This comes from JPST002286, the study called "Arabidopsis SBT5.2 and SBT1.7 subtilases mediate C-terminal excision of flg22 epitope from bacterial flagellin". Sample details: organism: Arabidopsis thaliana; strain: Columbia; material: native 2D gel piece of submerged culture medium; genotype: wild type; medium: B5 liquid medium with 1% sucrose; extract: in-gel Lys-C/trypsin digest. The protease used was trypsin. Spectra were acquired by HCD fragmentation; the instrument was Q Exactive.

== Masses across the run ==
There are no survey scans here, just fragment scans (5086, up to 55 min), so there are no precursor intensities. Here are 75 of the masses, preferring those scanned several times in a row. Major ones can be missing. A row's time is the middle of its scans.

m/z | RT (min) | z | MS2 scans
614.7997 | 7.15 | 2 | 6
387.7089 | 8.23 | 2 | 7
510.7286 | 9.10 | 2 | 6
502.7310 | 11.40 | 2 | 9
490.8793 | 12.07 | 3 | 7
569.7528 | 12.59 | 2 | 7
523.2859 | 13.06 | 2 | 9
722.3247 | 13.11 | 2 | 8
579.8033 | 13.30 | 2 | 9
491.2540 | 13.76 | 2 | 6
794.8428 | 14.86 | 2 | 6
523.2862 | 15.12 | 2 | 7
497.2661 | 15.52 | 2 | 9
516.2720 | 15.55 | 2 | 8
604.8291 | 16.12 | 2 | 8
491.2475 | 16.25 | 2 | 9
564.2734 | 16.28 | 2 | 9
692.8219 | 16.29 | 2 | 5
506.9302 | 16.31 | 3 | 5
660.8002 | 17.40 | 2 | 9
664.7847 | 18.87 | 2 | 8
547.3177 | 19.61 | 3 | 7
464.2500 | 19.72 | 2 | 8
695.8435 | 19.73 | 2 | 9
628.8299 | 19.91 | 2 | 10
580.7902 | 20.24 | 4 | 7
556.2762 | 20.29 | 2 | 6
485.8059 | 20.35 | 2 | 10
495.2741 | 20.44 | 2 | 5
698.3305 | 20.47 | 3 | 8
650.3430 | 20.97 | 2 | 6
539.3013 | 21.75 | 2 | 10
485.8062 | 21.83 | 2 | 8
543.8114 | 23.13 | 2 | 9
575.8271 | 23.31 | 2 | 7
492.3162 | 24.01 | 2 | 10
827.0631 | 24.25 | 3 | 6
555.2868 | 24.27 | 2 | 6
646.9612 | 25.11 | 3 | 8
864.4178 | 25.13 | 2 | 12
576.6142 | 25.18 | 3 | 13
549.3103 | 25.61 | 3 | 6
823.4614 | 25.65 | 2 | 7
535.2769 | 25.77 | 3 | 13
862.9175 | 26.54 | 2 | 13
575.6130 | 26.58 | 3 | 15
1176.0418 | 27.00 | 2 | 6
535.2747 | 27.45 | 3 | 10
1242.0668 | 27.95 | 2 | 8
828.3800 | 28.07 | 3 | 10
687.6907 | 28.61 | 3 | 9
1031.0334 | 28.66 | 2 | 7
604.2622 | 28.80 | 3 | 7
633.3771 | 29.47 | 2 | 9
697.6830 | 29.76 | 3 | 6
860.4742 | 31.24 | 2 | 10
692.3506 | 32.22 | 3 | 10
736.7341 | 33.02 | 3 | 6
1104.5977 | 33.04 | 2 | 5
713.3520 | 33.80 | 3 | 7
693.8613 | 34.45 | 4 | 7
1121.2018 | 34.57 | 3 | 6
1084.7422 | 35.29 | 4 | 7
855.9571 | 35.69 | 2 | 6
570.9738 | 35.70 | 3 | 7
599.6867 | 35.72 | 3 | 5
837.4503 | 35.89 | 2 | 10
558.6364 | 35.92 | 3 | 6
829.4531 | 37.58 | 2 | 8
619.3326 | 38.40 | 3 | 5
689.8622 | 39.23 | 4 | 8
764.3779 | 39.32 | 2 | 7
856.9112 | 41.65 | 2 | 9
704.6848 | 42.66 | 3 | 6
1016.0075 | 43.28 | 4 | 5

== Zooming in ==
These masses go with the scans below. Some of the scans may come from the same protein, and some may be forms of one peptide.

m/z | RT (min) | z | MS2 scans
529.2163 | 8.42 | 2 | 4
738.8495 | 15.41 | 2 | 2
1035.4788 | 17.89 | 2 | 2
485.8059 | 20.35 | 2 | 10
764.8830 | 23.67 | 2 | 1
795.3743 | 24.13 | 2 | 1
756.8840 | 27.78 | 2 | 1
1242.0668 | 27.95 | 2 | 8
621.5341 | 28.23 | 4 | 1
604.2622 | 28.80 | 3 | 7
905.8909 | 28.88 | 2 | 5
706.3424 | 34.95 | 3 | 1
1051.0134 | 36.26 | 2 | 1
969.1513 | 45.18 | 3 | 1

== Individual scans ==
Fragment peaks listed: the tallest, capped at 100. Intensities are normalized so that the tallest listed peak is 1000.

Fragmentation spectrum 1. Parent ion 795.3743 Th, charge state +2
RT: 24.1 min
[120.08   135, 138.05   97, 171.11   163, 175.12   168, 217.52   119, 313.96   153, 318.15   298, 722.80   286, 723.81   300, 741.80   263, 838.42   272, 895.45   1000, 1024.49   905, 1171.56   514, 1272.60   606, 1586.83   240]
Explained peaks: y1 +R (175.12), y7 (838.42), y8 +G (895.45), y9 +E (1024.49), y10 +F (1171.56), y11 +T (1272.60), b2 +VA (171.11), b3 +M(ox) (318.15), imm(F) (120.08)
What it could be:
1) VAM(ox)TFEGGSQMFLR	99%
From: Eukaryotic aspartyl protease family protein (At3g51330, Q84WU7, Arabidopsis thaliana)

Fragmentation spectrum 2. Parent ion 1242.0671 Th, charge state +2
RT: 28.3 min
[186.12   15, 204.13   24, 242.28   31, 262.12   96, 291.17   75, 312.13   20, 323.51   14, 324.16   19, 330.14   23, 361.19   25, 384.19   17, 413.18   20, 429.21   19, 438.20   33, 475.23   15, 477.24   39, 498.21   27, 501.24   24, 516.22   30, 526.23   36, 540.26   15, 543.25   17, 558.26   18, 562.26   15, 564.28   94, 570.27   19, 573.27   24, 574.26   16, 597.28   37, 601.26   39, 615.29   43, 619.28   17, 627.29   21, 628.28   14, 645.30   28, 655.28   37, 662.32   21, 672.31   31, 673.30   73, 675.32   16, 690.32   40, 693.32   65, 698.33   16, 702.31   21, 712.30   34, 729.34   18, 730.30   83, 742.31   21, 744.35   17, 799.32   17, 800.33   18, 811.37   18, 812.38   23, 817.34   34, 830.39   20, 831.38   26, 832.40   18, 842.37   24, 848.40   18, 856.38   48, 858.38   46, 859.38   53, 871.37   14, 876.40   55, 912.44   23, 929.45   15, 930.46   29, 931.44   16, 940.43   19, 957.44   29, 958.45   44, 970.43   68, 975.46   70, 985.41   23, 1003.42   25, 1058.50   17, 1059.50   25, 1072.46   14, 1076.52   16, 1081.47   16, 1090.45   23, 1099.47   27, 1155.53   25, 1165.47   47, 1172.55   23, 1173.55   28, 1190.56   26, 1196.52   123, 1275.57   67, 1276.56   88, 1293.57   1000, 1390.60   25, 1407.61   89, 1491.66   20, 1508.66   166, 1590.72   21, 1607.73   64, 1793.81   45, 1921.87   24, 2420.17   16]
Explained peaks: y2 +GK (204.13), y3 +S (291.17), y4 +W (477.24), y5 +S (564.28), y6 +E (693.32), y7 +Y (856.38), y8 +N (970.43), y9 +E (1099.47), y10 +P (1196.52), y11 +P (1293.57), y12 +N (1407.61), y13 +T (1508.66), y14 +V (1607.73), y15 +W (1793.81), y17 +GA (1921.87), b2 +FN (262.12), b3 +V (361.19), b5 +GG (475.23), b6 +S (562.26), b7 +G (619.28), b8 +A (690.32), b9 +W (876.40), b10 +V (975.46), b11 +T (1076.52), b12 +N (1190.56), y2-H2O (186.12), y11-H2O (1275.57), y12-NH3 (1390.60), b8-H2O (672.31), b8-NH3 (673.30), b9-H2O (858.38), b10-NH3 (958.45), b11-H2O (1058.50), b12-H2O (1172.55), a8 (662.32), a9 (848.40), internal PPE (324.16), internal NPPE (438.20), internal WVTN (501.24), internal PPENY (601.26), internal PPENYE (730.30), b12-H2O 13C (1173.55), y11-H2O 13C (1276.56)
What it could be:
1) FNVGGSGAWVTNPPENYESWSGK	99%
From: Early nodulin-like protein 2 (ENODL2, Q9T076, Arabidopsis thaliana)

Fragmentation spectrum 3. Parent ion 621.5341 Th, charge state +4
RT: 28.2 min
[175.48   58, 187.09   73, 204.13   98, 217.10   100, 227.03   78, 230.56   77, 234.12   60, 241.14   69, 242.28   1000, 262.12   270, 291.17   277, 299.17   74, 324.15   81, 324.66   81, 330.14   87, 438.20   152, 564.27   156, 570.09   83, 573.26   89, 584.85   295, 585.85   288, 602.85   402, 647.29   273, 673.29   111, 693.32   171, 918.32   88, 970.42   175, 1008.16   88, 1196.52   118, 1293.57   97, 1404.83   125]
The same neutral mass as scan 2, in a different charge state and at about the same time. Recurring here: that scan's b2, y2, y3, y5, y6, y8, y10 and y11.
Explained peaks: y2 +GK (204.13), y3 +S (291.17), y5 +SW (564.27), y6 +E (693.32), y8 +NY (970.42), y10 +PE (1196.52), y11 +P (1293.57), y11²⁺ (647.29), b2 +FN (262.12), b8-NH3 (673.29), a2 (234.12), internal PPE (324.15), internal NPPE (438.20)
What it could be:
1) FNVGGSGAWVTNPPENYESWSGK	90%
From: Early nodulin-like protein 2 (ENODL2, Q9T076, Arabidopsis thaliana)

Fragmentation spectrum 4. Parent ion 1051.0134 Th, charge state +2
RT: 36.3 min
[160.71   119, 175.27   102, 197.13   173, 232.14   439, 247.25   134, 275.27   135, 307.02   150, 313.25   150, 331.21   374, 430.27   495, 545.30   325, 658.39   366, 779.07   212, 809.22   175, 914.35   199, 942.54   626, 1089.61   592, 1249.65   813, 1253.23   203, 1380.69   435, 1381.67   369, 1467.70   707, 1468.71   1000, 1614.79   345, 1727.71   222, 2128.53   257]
Explained peaks: y2 +GR (232.14), y3 +V (331.21), y4 +V (430.27), y5 +D (545.30), y6 +I (658.39), y9 +GNI (942.54), y10 +F (1089.61), y11 +C(cam) (1249.65), y12 +M (1380.69), y13 +S (1467.70), y14 +F (1614.79), b2-H2O (197.13), y13 13C (1468.71)
What it could be:
1) ITANSFSMC(cam)FGNIIDVVGR	99%
From: Eukaryotic aspartyl protease family protein (At3g51330, Q84WU7, Arabidopsis thaliana)

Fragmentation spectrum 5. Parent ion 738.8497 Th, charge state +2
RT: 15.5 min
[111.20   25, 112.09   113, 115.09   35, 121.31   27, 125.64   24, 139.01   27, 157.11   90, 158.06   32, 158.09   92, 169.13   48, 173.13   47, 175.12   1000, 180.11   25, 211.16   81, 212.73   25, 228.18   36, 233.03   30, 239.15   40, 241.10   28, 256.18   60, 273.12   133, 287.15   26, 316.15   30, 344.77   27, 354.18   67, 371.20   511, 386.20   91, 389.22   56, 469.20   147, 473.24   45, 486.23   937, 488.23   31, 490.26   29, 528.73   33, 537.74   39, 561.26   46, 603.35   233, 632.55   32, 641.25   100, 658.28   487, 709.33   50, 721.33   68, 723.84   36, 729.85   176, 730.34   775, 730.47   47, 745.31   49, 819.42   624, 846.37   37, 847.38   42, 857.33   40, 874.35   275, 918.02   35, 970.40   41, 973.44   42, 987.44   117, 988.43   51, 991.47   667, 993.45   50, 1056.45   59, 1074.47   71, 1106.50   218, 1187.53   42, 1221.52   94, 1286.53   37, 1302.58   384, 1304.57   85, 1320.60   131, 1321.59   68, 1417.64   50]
Explained peaks: y1 +R (175.12), y4 +SLD (490.26), y5 +I (603.35), y7 +SE (819.42), y9 +GD (991.47), y10 +D (1106.50), y11 +D (1221.52), b2 +RV (256.18), b3 +D (371.20), b4 +D (486.23), b6 +GD (658.28), b7 +S (745.31), b8 +E (874.35), b9 +I (987.44), b10 +S (1074.47), b10²⁺ (537.74), b12 +LD (1302.58), y1-H2O (157.11), y1-NH3 (158.09), y2-NH3 (273.12), y3-NH3 (386.20), y4-NH3 (473.24), b2-NH3 (239.15), b3-NH3 (354.18), b4-NH3 (469.20), b6-NH3 (641.25), b8-NH3 (857.33), b9-NH3 (970.40), b10-H2O (1056.45), b10-H2O²⁺ (528.73), a2 (228.18), prec-H2O²⁺ (729.85), prec-NH3²⁺ (730.34), internal SLD (316.15), imm(R-NH3) (112.09)
What it could be:
1) RVDDGDSEISLDR	99%
From: Early nodulin-like protein 2 (ENODL2, Q9T076, Arabidopsis thaliana)

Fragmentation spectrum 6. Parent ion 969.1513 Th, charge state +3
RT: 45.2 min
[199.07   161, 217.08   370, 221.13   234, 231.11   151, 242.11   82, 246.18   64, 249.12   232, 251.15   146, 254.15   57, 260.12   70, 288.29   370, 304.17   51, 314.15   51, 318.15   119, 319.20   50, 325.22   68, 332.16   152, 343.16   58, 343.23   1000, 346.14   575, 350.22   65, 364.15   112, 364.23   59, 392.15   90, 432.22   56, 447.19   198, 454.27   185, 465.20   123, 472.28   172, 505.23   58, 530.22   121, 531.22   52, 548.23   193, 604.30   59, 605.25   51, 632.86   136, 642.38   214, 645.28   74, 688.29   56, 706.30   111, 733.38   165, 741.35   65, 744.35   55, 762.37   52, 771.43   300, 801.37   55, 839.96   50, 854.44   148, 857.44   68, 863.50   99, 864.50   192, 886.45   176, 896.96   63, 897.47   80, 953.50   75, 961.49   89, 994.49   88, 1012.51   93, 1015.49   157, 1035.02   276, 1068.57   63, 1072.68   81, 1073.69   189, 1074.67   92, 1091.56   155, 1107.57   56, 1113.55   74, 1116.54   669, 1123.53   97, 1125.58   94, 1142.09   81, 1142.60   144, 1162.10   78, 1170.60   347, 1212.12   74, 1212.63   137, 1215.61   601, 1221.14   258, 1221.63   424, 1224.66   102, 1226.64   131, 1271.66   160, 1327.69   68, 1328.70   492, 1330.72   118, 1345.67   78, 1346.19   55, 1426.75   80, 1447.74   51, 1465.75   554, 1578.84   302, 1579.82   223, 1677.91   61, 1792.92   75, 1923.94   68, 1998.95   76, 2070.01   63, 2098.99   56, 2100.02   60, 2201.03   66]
Explained peaks: y2 +VK (246.18), y3 +P (343.23), y4 +E (472.28), y6 +GL (642.38), y7 +E (771.43), y8 +D (886.45), y9 +E (1015.49), y10 +T (1116.54), y11 +V (1215.61), y12 +L (1328.70), y13 +H (1465.75), y13²⁺ (733.38), y14 +L (1578.84), y15 +V (1677.91), y16 +D (1792.92), y16²⁺ (896.96), y17²⁺ +E (961.49), y18²⁺ +F (1035.02), y19²⁺ +L (1091.56), y20²⁺ +T (1142.09), y21²⁺ +G (1170.60), y22²⁺ +T (1221.14), y23²⁺ +T (1271.66), b2 +DT (217.08), b3 +F (364.15), b4 +T (465.20), y3-H2O (325.22), y4-H2O (454.27), y13-H2O (1447.74), y21-NH3²⁺ (1162.10), y22-H2O²⁺ (1212.12), b2-H2O (199.07), b3-H2O (346.14), b4-H2O (447.19), b5-H2O (548.23), b6-H2O (605.25), b7-H2O (706.30), b20-H2O²⁺ (1123.53), internal TF-CO (221.13), internal TF-H2O (231.11), internal TTG-H2O (242.11), internal TF (249.12), internal LH (251.15), internal TTG (260.12), internal VLH (350.22), internal LHL (364.23), internal FED (392.15), internal LFED (505.23), y20²⁺ 13C (1142.60), y22-H2O²⁺ 13C (1212.63), y22²⁺ 13C (1221.63)
What it could be:
1) DTFTTGTLFEDVLHLVTEDEGLEPVK	99%
From: Eukaryotic aspartyl protease family protein (At3g51330, Q84WU7, Arabidopsis thaliana)

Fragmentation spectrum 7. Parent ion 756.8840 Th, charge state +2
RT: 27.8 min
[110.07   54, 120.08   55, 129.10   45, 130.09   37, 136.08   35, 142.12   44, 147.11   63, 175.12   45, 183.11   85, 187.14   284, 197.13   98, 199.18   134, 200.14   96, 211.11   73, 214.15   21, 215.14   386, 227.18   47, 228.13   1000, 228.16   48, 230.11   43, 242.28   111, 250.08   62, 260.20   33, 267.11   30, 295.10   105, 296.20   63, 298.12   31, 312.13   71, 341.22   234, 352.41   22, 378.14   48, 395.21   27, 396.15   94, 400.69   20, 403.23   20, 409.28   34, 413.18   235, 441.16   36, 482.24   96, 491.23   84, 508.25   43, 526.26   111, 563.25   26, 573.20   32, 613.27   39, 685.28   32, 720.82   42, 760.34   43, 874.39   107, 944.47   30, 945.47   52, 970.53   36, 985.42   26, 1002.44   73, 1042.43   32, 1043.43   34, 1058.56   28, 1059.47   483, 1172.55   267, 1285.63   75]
Explained peaks: y1 +R (175.12), y3 +GY (395.21), y4 +S (482.24), y5 +M (613.27), y6 +F (760.34), y7 +N (874.39), y8 +Q (1002.44), y9 +G (1059.47), y10 +I (1172.55), y11 +I (1285.63), b2 +IN (228.13), b3 +I (341.22), y8-NH3 (985.42), y9-NH3 (1042.43), b2-NH3 (211.11), a2 (200.14), internal II-CO (199.18), internal II (227.18), imm(F) (120.08), imm(Y) (136.08), y9-NH3 13C (1043.43)
What it could be:
1) INIIGQNFMSGYR	99%
From: Eukaryotic aspartyl protease family protein (At3g51330, Q84WU7, Arabidopsis thaliana)

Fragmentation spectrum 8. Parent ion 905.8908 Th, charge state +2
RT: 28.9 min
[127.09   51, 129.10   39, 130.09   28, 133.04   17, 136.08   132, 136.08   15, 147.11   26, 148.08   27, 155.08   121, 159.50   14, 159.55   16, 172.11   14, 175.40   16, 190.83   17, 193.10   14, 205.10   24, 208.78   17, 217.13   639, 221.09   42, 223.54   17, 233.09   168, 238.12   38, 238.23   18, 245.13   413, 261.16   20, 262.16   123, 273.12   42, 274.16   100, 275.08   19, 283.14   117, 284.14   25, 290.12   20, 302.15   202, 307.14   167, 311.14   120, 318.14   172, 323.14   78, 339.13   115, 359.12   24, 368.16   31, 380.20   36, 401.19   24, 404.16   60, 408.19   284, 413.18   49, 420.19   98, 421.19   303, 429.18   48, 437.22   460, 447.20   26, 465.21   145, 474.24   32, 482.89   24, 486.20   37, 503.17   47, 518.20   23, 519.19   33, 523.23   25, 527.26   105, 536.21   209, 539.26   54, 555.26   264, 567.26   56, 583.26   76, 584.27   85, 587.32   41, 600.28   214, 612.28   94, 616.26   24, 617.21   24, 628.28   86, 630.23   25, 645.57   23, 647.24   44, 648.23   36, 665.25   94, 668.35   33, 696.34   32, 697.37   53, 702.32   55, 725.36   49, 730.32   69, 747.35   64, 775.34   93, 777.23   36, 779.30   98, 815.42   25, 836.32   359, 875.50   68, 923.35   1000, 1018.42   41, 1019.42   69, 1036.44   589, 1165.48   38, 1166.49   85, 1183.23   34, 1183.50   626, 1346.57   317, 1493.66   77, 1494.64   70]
Explained peaks: y1 +K (147.11), y2 +C(cam) (307.14), y3 +N (421.19), y4 +D (536.21), y5 +E (665.25), y6 +N (779.30), y7 +G (836.32), y8 +S (923.35), y9 +I (1036.44), y10 +F (1183.50), y11 +Y (1346.57), b2 +YG (221.09), b3 +P (318.14), b4 +F (465.21), b5 +Y (628.28), b6 +F (775.34), y1-H2O (129.10), y1-NH3 (130.09), y2-NH3 (290.12), y3-NH3 (404.16), y4-H2O (518.20), y4-NH3 (519.19), y5-H2O (647.24), y5-NH3 (648.23), y9-H2O (1018.42), y9-NH3 (1019.42), y10-NH3 (1166.49), y10-H2O²⁺ (583.26), b4-H2O (447.20), a2 (193.10), a4 (437.22), a5 (600.28), a6 (747.35), internal GP-CO (127.09), internal GP (155.08), internal PF-CO (217.13), internal PF (245.13), internal FI (261.16), internal NC(cam) (275.08), internal FY-CO (283.14), internal GPF (302.15), internal FY (311.14), internal NED (359.12), internal PFY (408.19), internal PFYF (555.26), internal PFYFI (668.35), imm(C(cam)) (133.04), imm(Y) (136.08)
What it could be:
1) YGPFYFISGNEDNC(cam)K	99%
From: Early nodulin-like protein 2 (ENODL2, Q9T076, Arabidopsis thaliana)

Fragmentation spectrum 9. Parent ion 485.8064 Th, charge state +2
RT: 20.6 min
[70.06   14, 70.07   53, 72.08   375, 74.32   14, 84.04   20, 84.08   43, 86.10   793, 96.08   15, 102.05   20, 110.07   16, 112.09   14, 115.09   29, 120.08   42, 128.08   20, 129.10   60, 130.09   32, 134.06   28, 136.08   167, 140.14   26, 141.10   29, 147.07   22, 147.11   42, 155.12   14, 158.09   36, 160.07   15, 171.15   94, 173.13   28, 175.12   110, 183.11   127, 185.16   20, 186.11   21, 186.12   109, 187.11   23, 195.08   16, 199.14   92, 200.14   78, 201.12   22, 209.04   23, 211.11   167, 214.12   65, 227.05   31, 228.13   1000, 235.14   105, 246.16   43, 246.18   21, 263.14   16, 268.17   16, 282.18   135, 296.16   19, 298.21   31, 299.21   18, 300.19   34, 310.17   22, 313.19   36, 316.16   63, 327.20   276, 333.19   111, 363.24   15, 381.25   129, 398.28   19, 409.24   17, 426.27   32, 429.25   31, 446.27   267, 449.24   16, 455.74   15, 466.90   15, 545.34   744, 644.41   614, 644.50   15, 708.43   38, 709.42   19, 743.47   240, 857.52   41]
Explained peaks: y1 +R (175.12), y2 +A (246.16), y3 +S (333.19), y4 +I (446.27), y5 +V (545.34), y6 +V (644.41), y7 +V (743.47), y8 +N (857.52), b2 +LN (228.13), b3 +V (327.20), b4 +V (426.27), y1-NH3 (158.09), y3-NH3 (316.16), y4-NH3 (429.25), b2-NH3 (211.11), b3-NH3 (310.17), b4-NH3 (409.24), b7-NH3 (708.43), a2 (200.14), a3 (299.21), internal VV-CO (171.15), internal IS-CO (173.13), internal IS-H2O (183.11), internal NV-CO (186.12), internal VV (199.14), internal IS (201.12), internal NV (214.12), internal VIS-H2O (282.18), internal VVV (298.21), internal VIS (300.19), internal NVV (313.19), imm(V) (72.08), imm(L/I) (86.10), imm(R-NH3) (112.09)
What it could be:
1) LNVVVISAR	99%
From: Early nodulin-like protein 2 (ENODL2, Q9T076, Arabidopsis thaliana)

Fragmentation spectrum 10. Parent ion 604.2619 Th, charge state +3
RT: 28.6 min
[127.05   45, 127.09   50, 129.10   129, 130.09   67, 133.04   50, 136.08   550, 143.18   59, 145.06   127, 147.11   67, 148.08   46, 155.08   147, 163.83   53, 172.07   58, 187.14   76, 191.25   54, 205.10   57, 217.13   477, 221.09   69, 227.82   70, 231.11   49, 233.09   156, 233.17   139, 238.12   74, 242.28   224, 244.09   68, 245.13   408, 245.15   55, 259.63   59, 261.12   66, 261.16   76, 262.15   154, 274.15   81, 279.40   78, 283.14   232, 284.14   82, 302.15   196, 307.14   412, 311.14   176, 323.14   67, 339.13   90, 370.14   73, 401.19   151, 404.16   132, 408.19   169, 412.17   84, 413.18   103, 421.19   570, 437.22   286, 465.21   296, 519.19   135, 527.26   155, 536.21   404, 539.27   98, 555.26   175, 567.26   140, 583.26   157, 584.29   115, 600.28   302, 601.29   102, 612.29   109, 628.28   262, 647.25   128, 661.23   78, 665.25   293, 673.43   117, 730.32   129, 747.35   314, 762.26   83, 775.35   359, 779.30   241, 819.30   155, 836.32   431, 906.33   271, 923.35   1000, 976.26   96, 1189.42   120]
The same neutral mass as scan 8, at another charge and at about the same time. Recurring here: that scan's y1, y2, y3, y4, y5, y6, y7 and y8.
Explained peaks: y1 +K (147.11), y2 +C(cam) (307.14), y3 +N (421.19), y4 +D (536.21), y5 +E (665.25), y6 +N (779.30), y7 +G (836.32), y8 +S (923.35), b2 +YG (221.09), b4 +PF (465.21), b5 +Y (628.28), b6 +F (775.35), y1-H2O (129.10), y1-NH3 (130.09), y3-NH3 (404.16), y4-NH3 (519.19), y5-H2O (647.25), y7-NH3 (819.30), y8-NH3 (906.33), a4 (437.22), a5 (600.28), a6 (747.35), internal SG-H2O (127.05), internal GP-CO (127.09), internal SG (145.06), internal GP (155.08), internal GN (172.07), internal PF-CO (217.13), internal FI-CO (233.17), internal NE (244.09), internal PF (245.13), internal FI (261.16), internal FY-CO (283.14), internal GPF (302.15), internal FY (311.14), internal PFY (408.19), internal PFYF (555.26), imm(C(cam)) (133.04), imm(Y) (136.08)
What it could be:
1) YGPFYFISGNEDNC(cam)K	99%
From: Early nodulin-like protein 2 (ENODL2, Q9T076, Arabidopsis thaliana)

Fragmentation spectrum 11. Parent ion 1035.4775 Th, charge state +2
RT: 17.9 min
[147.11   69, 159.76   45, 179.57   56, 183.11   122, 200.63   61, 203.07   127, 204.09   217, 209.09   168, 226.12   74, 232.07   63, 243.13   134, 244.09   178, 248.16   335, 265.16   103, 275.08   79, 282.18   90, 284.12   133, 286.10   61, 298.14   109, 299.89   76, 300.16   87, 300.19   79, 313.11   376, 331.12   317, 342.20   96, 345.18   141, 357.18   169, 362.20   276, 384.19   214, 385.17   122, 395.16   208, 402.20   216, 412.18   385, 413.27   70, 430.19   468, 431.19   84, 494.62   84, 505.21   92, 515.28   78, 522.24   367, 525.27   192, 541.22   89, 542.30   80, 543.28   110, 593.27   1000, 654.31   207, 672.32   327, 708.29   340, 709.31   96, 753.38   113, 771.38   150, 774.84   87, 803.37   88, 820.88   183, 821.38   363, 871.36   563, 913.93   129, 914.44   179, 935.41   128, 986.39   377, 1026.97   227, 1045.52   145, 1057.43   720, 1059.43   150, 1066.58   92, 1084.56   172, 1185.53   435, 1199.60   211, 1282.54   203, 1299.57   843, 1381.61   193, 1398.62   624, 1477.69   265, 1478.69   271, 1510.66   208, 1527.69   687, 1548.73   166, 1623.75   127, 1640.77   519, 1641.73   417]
Explained peaks: y1 +K (147.11), y2 +T (248.16), y3 +N (362.20), y4 +C(cam) (522.24), y5 +A (593.27), y6 +D (708.29), y7 +Y (871.36), y8 +D (986.39), y9 +A (1057.43), y10 +K (1185.53), y11 +N (1299.57), y12 +V (1398.62), y13 +E (1527.69), y14 +L (1640.77), y14²⁺ (820.88), y16²⁺ +SV (913.93), b3 +GAD (244.09), b4 +S (331.12), b5 +V (430.19), b6 +L (543.28), b7 +E (672.32), b8 +V (771.38), b11 +NKA (1084.56), b12 +D (1199.60), b14 +YD (1477.69), b15 +A (1548.73), y3-NH3 (345.18), y4-NH3 (505.21), y11-NH3 (1282.54), y12-NH3 (1381.61), y13-NH3 (1510.66), y14-NH3 (1623.75), b4-H2O (313.11), b5-H2O (412.18), b6-H2O (525.27), b7-H2O (654.31), b8-H2O (753.38), a5 (402.20), a6 (515.28), prec-NH3²⁺ (1026.97), internal DS (203.07), internal AC(cam) (232.07), internal LE (243.13), internal C(cam)N (275.08), internal SVL-H2O (282.18), internal SVL (300.19), internal VLE (342.20), y16²⁺ 13C (914.44), b14 13C (1478.69)
What it could be:
1) GADSVLEVNKADYDAC(cam)NTK	99%
From: Early nodulin-like protein 2 (ENODL2, Q9T076, Arabidopsis thaliana)

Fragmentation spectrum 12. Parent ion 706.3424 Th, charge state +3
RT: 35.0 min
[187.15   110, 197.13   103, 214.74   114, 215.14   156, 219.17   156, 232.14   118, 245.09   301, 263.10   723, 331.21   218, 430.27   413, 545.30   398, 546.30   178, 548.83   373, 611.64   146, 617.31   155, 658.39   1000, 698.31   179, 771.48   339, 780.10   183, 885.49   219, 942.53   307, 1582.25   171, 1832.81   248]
Relative to scan 4, this peptide measures about 15.99 Da heavier. Shared peaks include scan 4's y2, y3, y4, y5, y6 and y9.
Explained peaks: y2 +GR (232.14), y3 +V (331.21), y4 +V (430.27), y5 +D (545.30), y6 +I (658.39), y7 +I (771.48), y9 +GN (942.53), b2 +IT (215.14), b2-H2O (197.13), a2 (187.15)
What it could be:
1) ITANSFSM(ox)C(cam)FGNIIDVVGR	90%
From: Eukaryotic aspartyl protease family protein (At3g51330, Q84WU7, Arabidopsis thaliana)

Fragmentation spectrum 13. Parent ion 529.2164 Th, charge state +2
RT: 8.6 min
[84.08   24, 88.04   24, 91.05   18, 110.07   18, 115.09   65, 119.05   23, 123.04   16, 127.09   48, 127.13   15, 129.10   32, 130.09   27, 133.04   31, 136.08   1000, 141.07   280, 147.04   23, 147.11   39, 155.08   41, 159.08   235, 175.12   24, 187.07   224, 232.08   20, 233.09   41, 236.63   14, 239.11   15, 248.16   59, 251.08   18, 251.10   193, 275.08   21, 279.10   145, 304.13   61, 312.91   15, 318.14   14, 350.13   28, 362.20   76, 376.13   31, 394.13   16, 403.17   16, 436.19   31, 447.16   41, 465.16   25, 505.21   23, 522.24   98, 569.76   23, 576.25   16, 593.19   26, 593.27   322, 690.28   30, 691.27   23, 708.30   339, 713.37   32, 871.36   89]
Compared with scan 11, the neutral mass is about 1012.52 Da lighter. Shared peaks include scan 11's y1, y2, y3, y4, y5, y6 and y7. Shifted by that mass: scan 11's b14 to 465.16 (b4 here).
Explained peaks: y1 +K (147.11), y2 +T (248.16), y3 +N (362.20), y4 +C(cam) (522.24), y5 +A (593.27), y6 +D (708.30), y7 +Y (871.36), y7²⁺ (436.19), b2 +AD (187.07), b3 +Y (350.13), b4 +D (465.16), y1-H2O (129.10), y1-NH3 (130.09), y4-NH3 (505.21), y5-NH3 (576.25), y6-H2O (690.28), y6-NH3 (691.27), a2 (159.08), internal AC(cam) (232.08), internal DY-CO (251.10), internal C(cam)N (275.08), internal DY (279.10), internal C(cam)NT (376.13), internal DYD (394.13), imm(K-NH3) (84.08), imm(D) (88.04), imm(C(cam)) (133.04), imm(Y) (136.08)
What it could be:
1) ADYDAC(cam)NTK	99%
From: Early nodulin-like protein 2 (ENODL2, Q9T076, Arabidopsis thaliana)

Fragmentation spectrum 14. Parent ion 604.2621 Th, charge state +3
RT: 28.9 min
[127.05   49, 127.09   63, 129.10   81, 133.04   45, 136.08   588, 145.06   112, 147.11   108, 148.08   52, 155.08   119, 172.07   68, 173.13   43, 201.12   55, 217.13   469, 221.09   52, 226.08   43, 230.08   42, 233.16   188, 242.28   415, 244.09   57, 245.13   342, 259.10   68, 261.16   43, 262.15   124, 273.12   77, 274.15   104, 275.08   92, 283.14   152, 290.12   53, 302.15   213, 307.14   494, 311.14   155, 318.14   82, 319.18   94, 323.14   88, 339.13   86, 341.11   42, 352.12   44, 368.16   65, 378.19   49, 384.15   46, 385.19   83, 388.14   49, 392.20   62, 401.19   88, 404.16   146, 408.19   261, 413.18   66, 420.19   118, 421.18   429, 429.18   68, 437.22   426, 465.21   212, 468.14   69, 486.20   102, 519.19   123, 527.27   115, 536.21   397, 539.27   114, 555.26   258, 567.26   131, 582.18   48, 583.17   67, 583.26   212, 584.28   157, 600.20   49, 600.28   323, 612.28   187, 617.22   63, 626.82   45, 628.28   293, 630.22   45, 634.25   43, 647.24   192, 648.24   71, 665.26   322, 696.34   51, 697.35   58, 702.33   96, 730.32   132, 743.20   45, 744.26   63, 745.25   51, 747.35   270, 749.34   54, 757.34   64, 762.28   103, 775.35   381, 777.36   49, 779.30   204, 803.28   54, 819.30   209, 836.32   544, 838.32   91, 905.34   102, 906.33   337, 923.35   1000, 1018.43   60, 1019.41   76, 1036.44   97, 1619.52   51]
The same precursor as scan 10 and at about the same time. Recurring here: scan 10's y1, y2, y3, y4, y5, y6, y7 and y8.
Explained peaks: y1 +K (147.11), y2 +C(cam) (307.14), y3 +N (421.18), y4 +D (536.21), y5 +E (665.26), y6 +N (779.30), y7 +G (836.32), y8 +S (923.35), y9 +I (1036.44), b2 +YG (221.09), b3 +P (318.14), b4 +F (465.21), b5 +Y (628.28), b6 +F (775.35), y1-H2O (129.10), y2-NH3 (290.12), y3-NH3 (404.16), y4-NH3 (519.19), y5-H2O (647.24), y6-NH3 (762.28), y7-NH3 (819.30), y8-H2O (905.34), y8-NH3 (906.33), y9-H2O (1018.43), y9-NH3 (1019.41), y10-H2O²⁺ (583.26), b6-H2O (757.34), a4 (437.22), a5 (600.28), a6 (747.35), internal SG-H2O (127.05), internal GP-CO (127.09), internal SG (145.06), internal GP (155.08), internal GN (172.07), internal IS-CO (173.13), internal IS (201.12), internal PF-CO (217.13), internal NE-H2O (226.08), internal DN (230.08), internal FI-CO (233.16), internal NE (244.09), internal PF (245.13), internal SGN (259.10), internal FI (261.16), internal NC(cam) (275.08), internal FY-CO (283.14), internal GPF (302.15), internal FY (311.14), internal PFY (408.19), internal PFYF (555.26), imm(C(cam)) (133.04), imm(Y) (136.08)
What it could be:
1) YGPFYFISGNEDNC(cam)K	99%
From: Early nodulin-like protein 2 (ENODL2, Q9T076, Arabidopsis thaliana)

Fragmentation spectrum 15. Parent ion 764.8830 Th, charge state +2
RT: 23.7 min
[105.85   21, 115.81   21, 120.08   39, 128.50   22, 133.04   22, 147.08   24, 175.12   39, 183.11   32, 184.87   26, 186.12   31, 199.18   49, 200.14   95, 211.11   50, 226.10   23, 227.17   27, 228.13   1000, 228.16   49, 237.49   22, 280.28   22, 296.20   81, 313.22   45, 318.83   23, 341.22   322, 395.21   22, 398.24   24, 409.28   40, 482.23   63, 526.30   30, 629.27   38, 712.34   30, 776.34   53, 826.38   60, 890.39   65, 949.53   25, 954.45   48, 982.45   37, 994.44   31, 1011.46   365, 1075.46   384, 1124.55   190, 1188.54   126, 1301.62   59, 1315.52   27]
Against scan 7, the neutral mass is about 16.00 Da heavier. The peaks in common include scan 7's b2, b3, y1, y3 and y4. Shifted by that mass: that scan's y5 to 629.27, y6 to 776.34, y7 to 890.39, y9 to 1075.46, y10 to 1188.54.
Explained peaks: y1 +R (175.12), y3 +GY (395.21), y4 +S (482.23), y5 +M(ox) (629.27), y6 +F (776.34), y7 +N (890.39), y9 +GQ (1075.46), y10 +I (1188.54), y11 +I (1301.62), b2 +IN (228.13), b3 +I (341.22), y6-CH4SO (712.34), y7-CH4SO (826.38), y8-CH4SO (954.45), y9-CH4SO (1011.46), y10-CH4SO (1124.55), b2-NH3 (211.11), a2 (200.14), a3 (313.22), internal II-CO (199.18), internal II (227.17), internal NIIG (398.24), imm(F) (120.08)
What it could be:
1) INIIGQNFM(ox)SGYR	99%
From: Eukaryotic aspartyl protease family protein (At3g51330, Q84WU7, Arabidopsis thaliana)

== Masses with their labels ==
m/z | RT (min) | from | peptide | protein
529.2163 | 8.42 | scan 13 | ADYDAC(cam)NTK | ENODL2
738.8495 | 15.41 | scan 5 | RVDDGDSEISLDR | ENODL2
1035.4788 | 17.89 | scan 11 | GADSVLEVNKADYDAC(cam)NTK | ENODL2
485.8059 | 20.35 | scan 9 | LNVVVISAR | ENODL2
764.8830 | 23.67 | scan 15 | INIIGQNFM(ox)SGYR | Eukaryotic aspartyl protease family protein (Q84WU7)
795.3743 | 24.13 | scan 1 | VAM(ox)TFEGGSQMFLR | Eukaryotic aspartyl protease family protein (Q84WU7)
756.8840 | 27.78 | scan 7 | INIIGQNFMSGYR | Eukaryotic aspartyl protease family protein (Q84WU7)
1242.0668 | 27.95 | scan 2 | FNVGGSGAWVTNPPENYESWSGK | ENODL2
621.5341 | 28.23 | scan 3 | FNVGGSGAWVTNPPENYESWSGK | ENODL2
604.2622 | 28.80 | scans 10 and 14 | YGPFYFISGNEDNC(cam)K | ENODL2
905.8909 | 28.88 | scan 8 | YGPFYFISGNEDNC(cam)K | ENODL2
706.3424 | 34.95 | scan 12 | ITANSFSM(ox)C(cam)FGNIIDVVGR | Eukaryotic aspartyl protease family protein (Q84WU7)
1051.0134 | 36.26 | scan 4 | ITANSFSMC(cam)FGNIIDVVGR | Eukaryotic aspartyl protease family protein (Q84WU7)
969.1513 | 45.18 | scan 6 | DTFTTGTLFEDVLHLVTEDEGLEPVK | Eukaryotic aspartyl protease family protein (Q84WU7)

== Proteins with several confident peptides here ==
- Scans 1, 4, 6, 7, 12 and 15: 4 peptides of Eukaryotic aspartyl protease family protein (At3g51330, Q84WU7, Arabidopsis thaliana). These scans cover residues 195-220, 263-281, 384-397 and 424-436 of its 529 residues.
- Scans 2, 3, 5, 8, 9, 10, 11, 13 and 14: 6 peptides of Early nodulin-like protein 2 (ENODL2, Q9T076, Arabidopsis thaliana). These scans cover residues 31-53, 69-87, 92-119 and 124-132 of its 349 residues.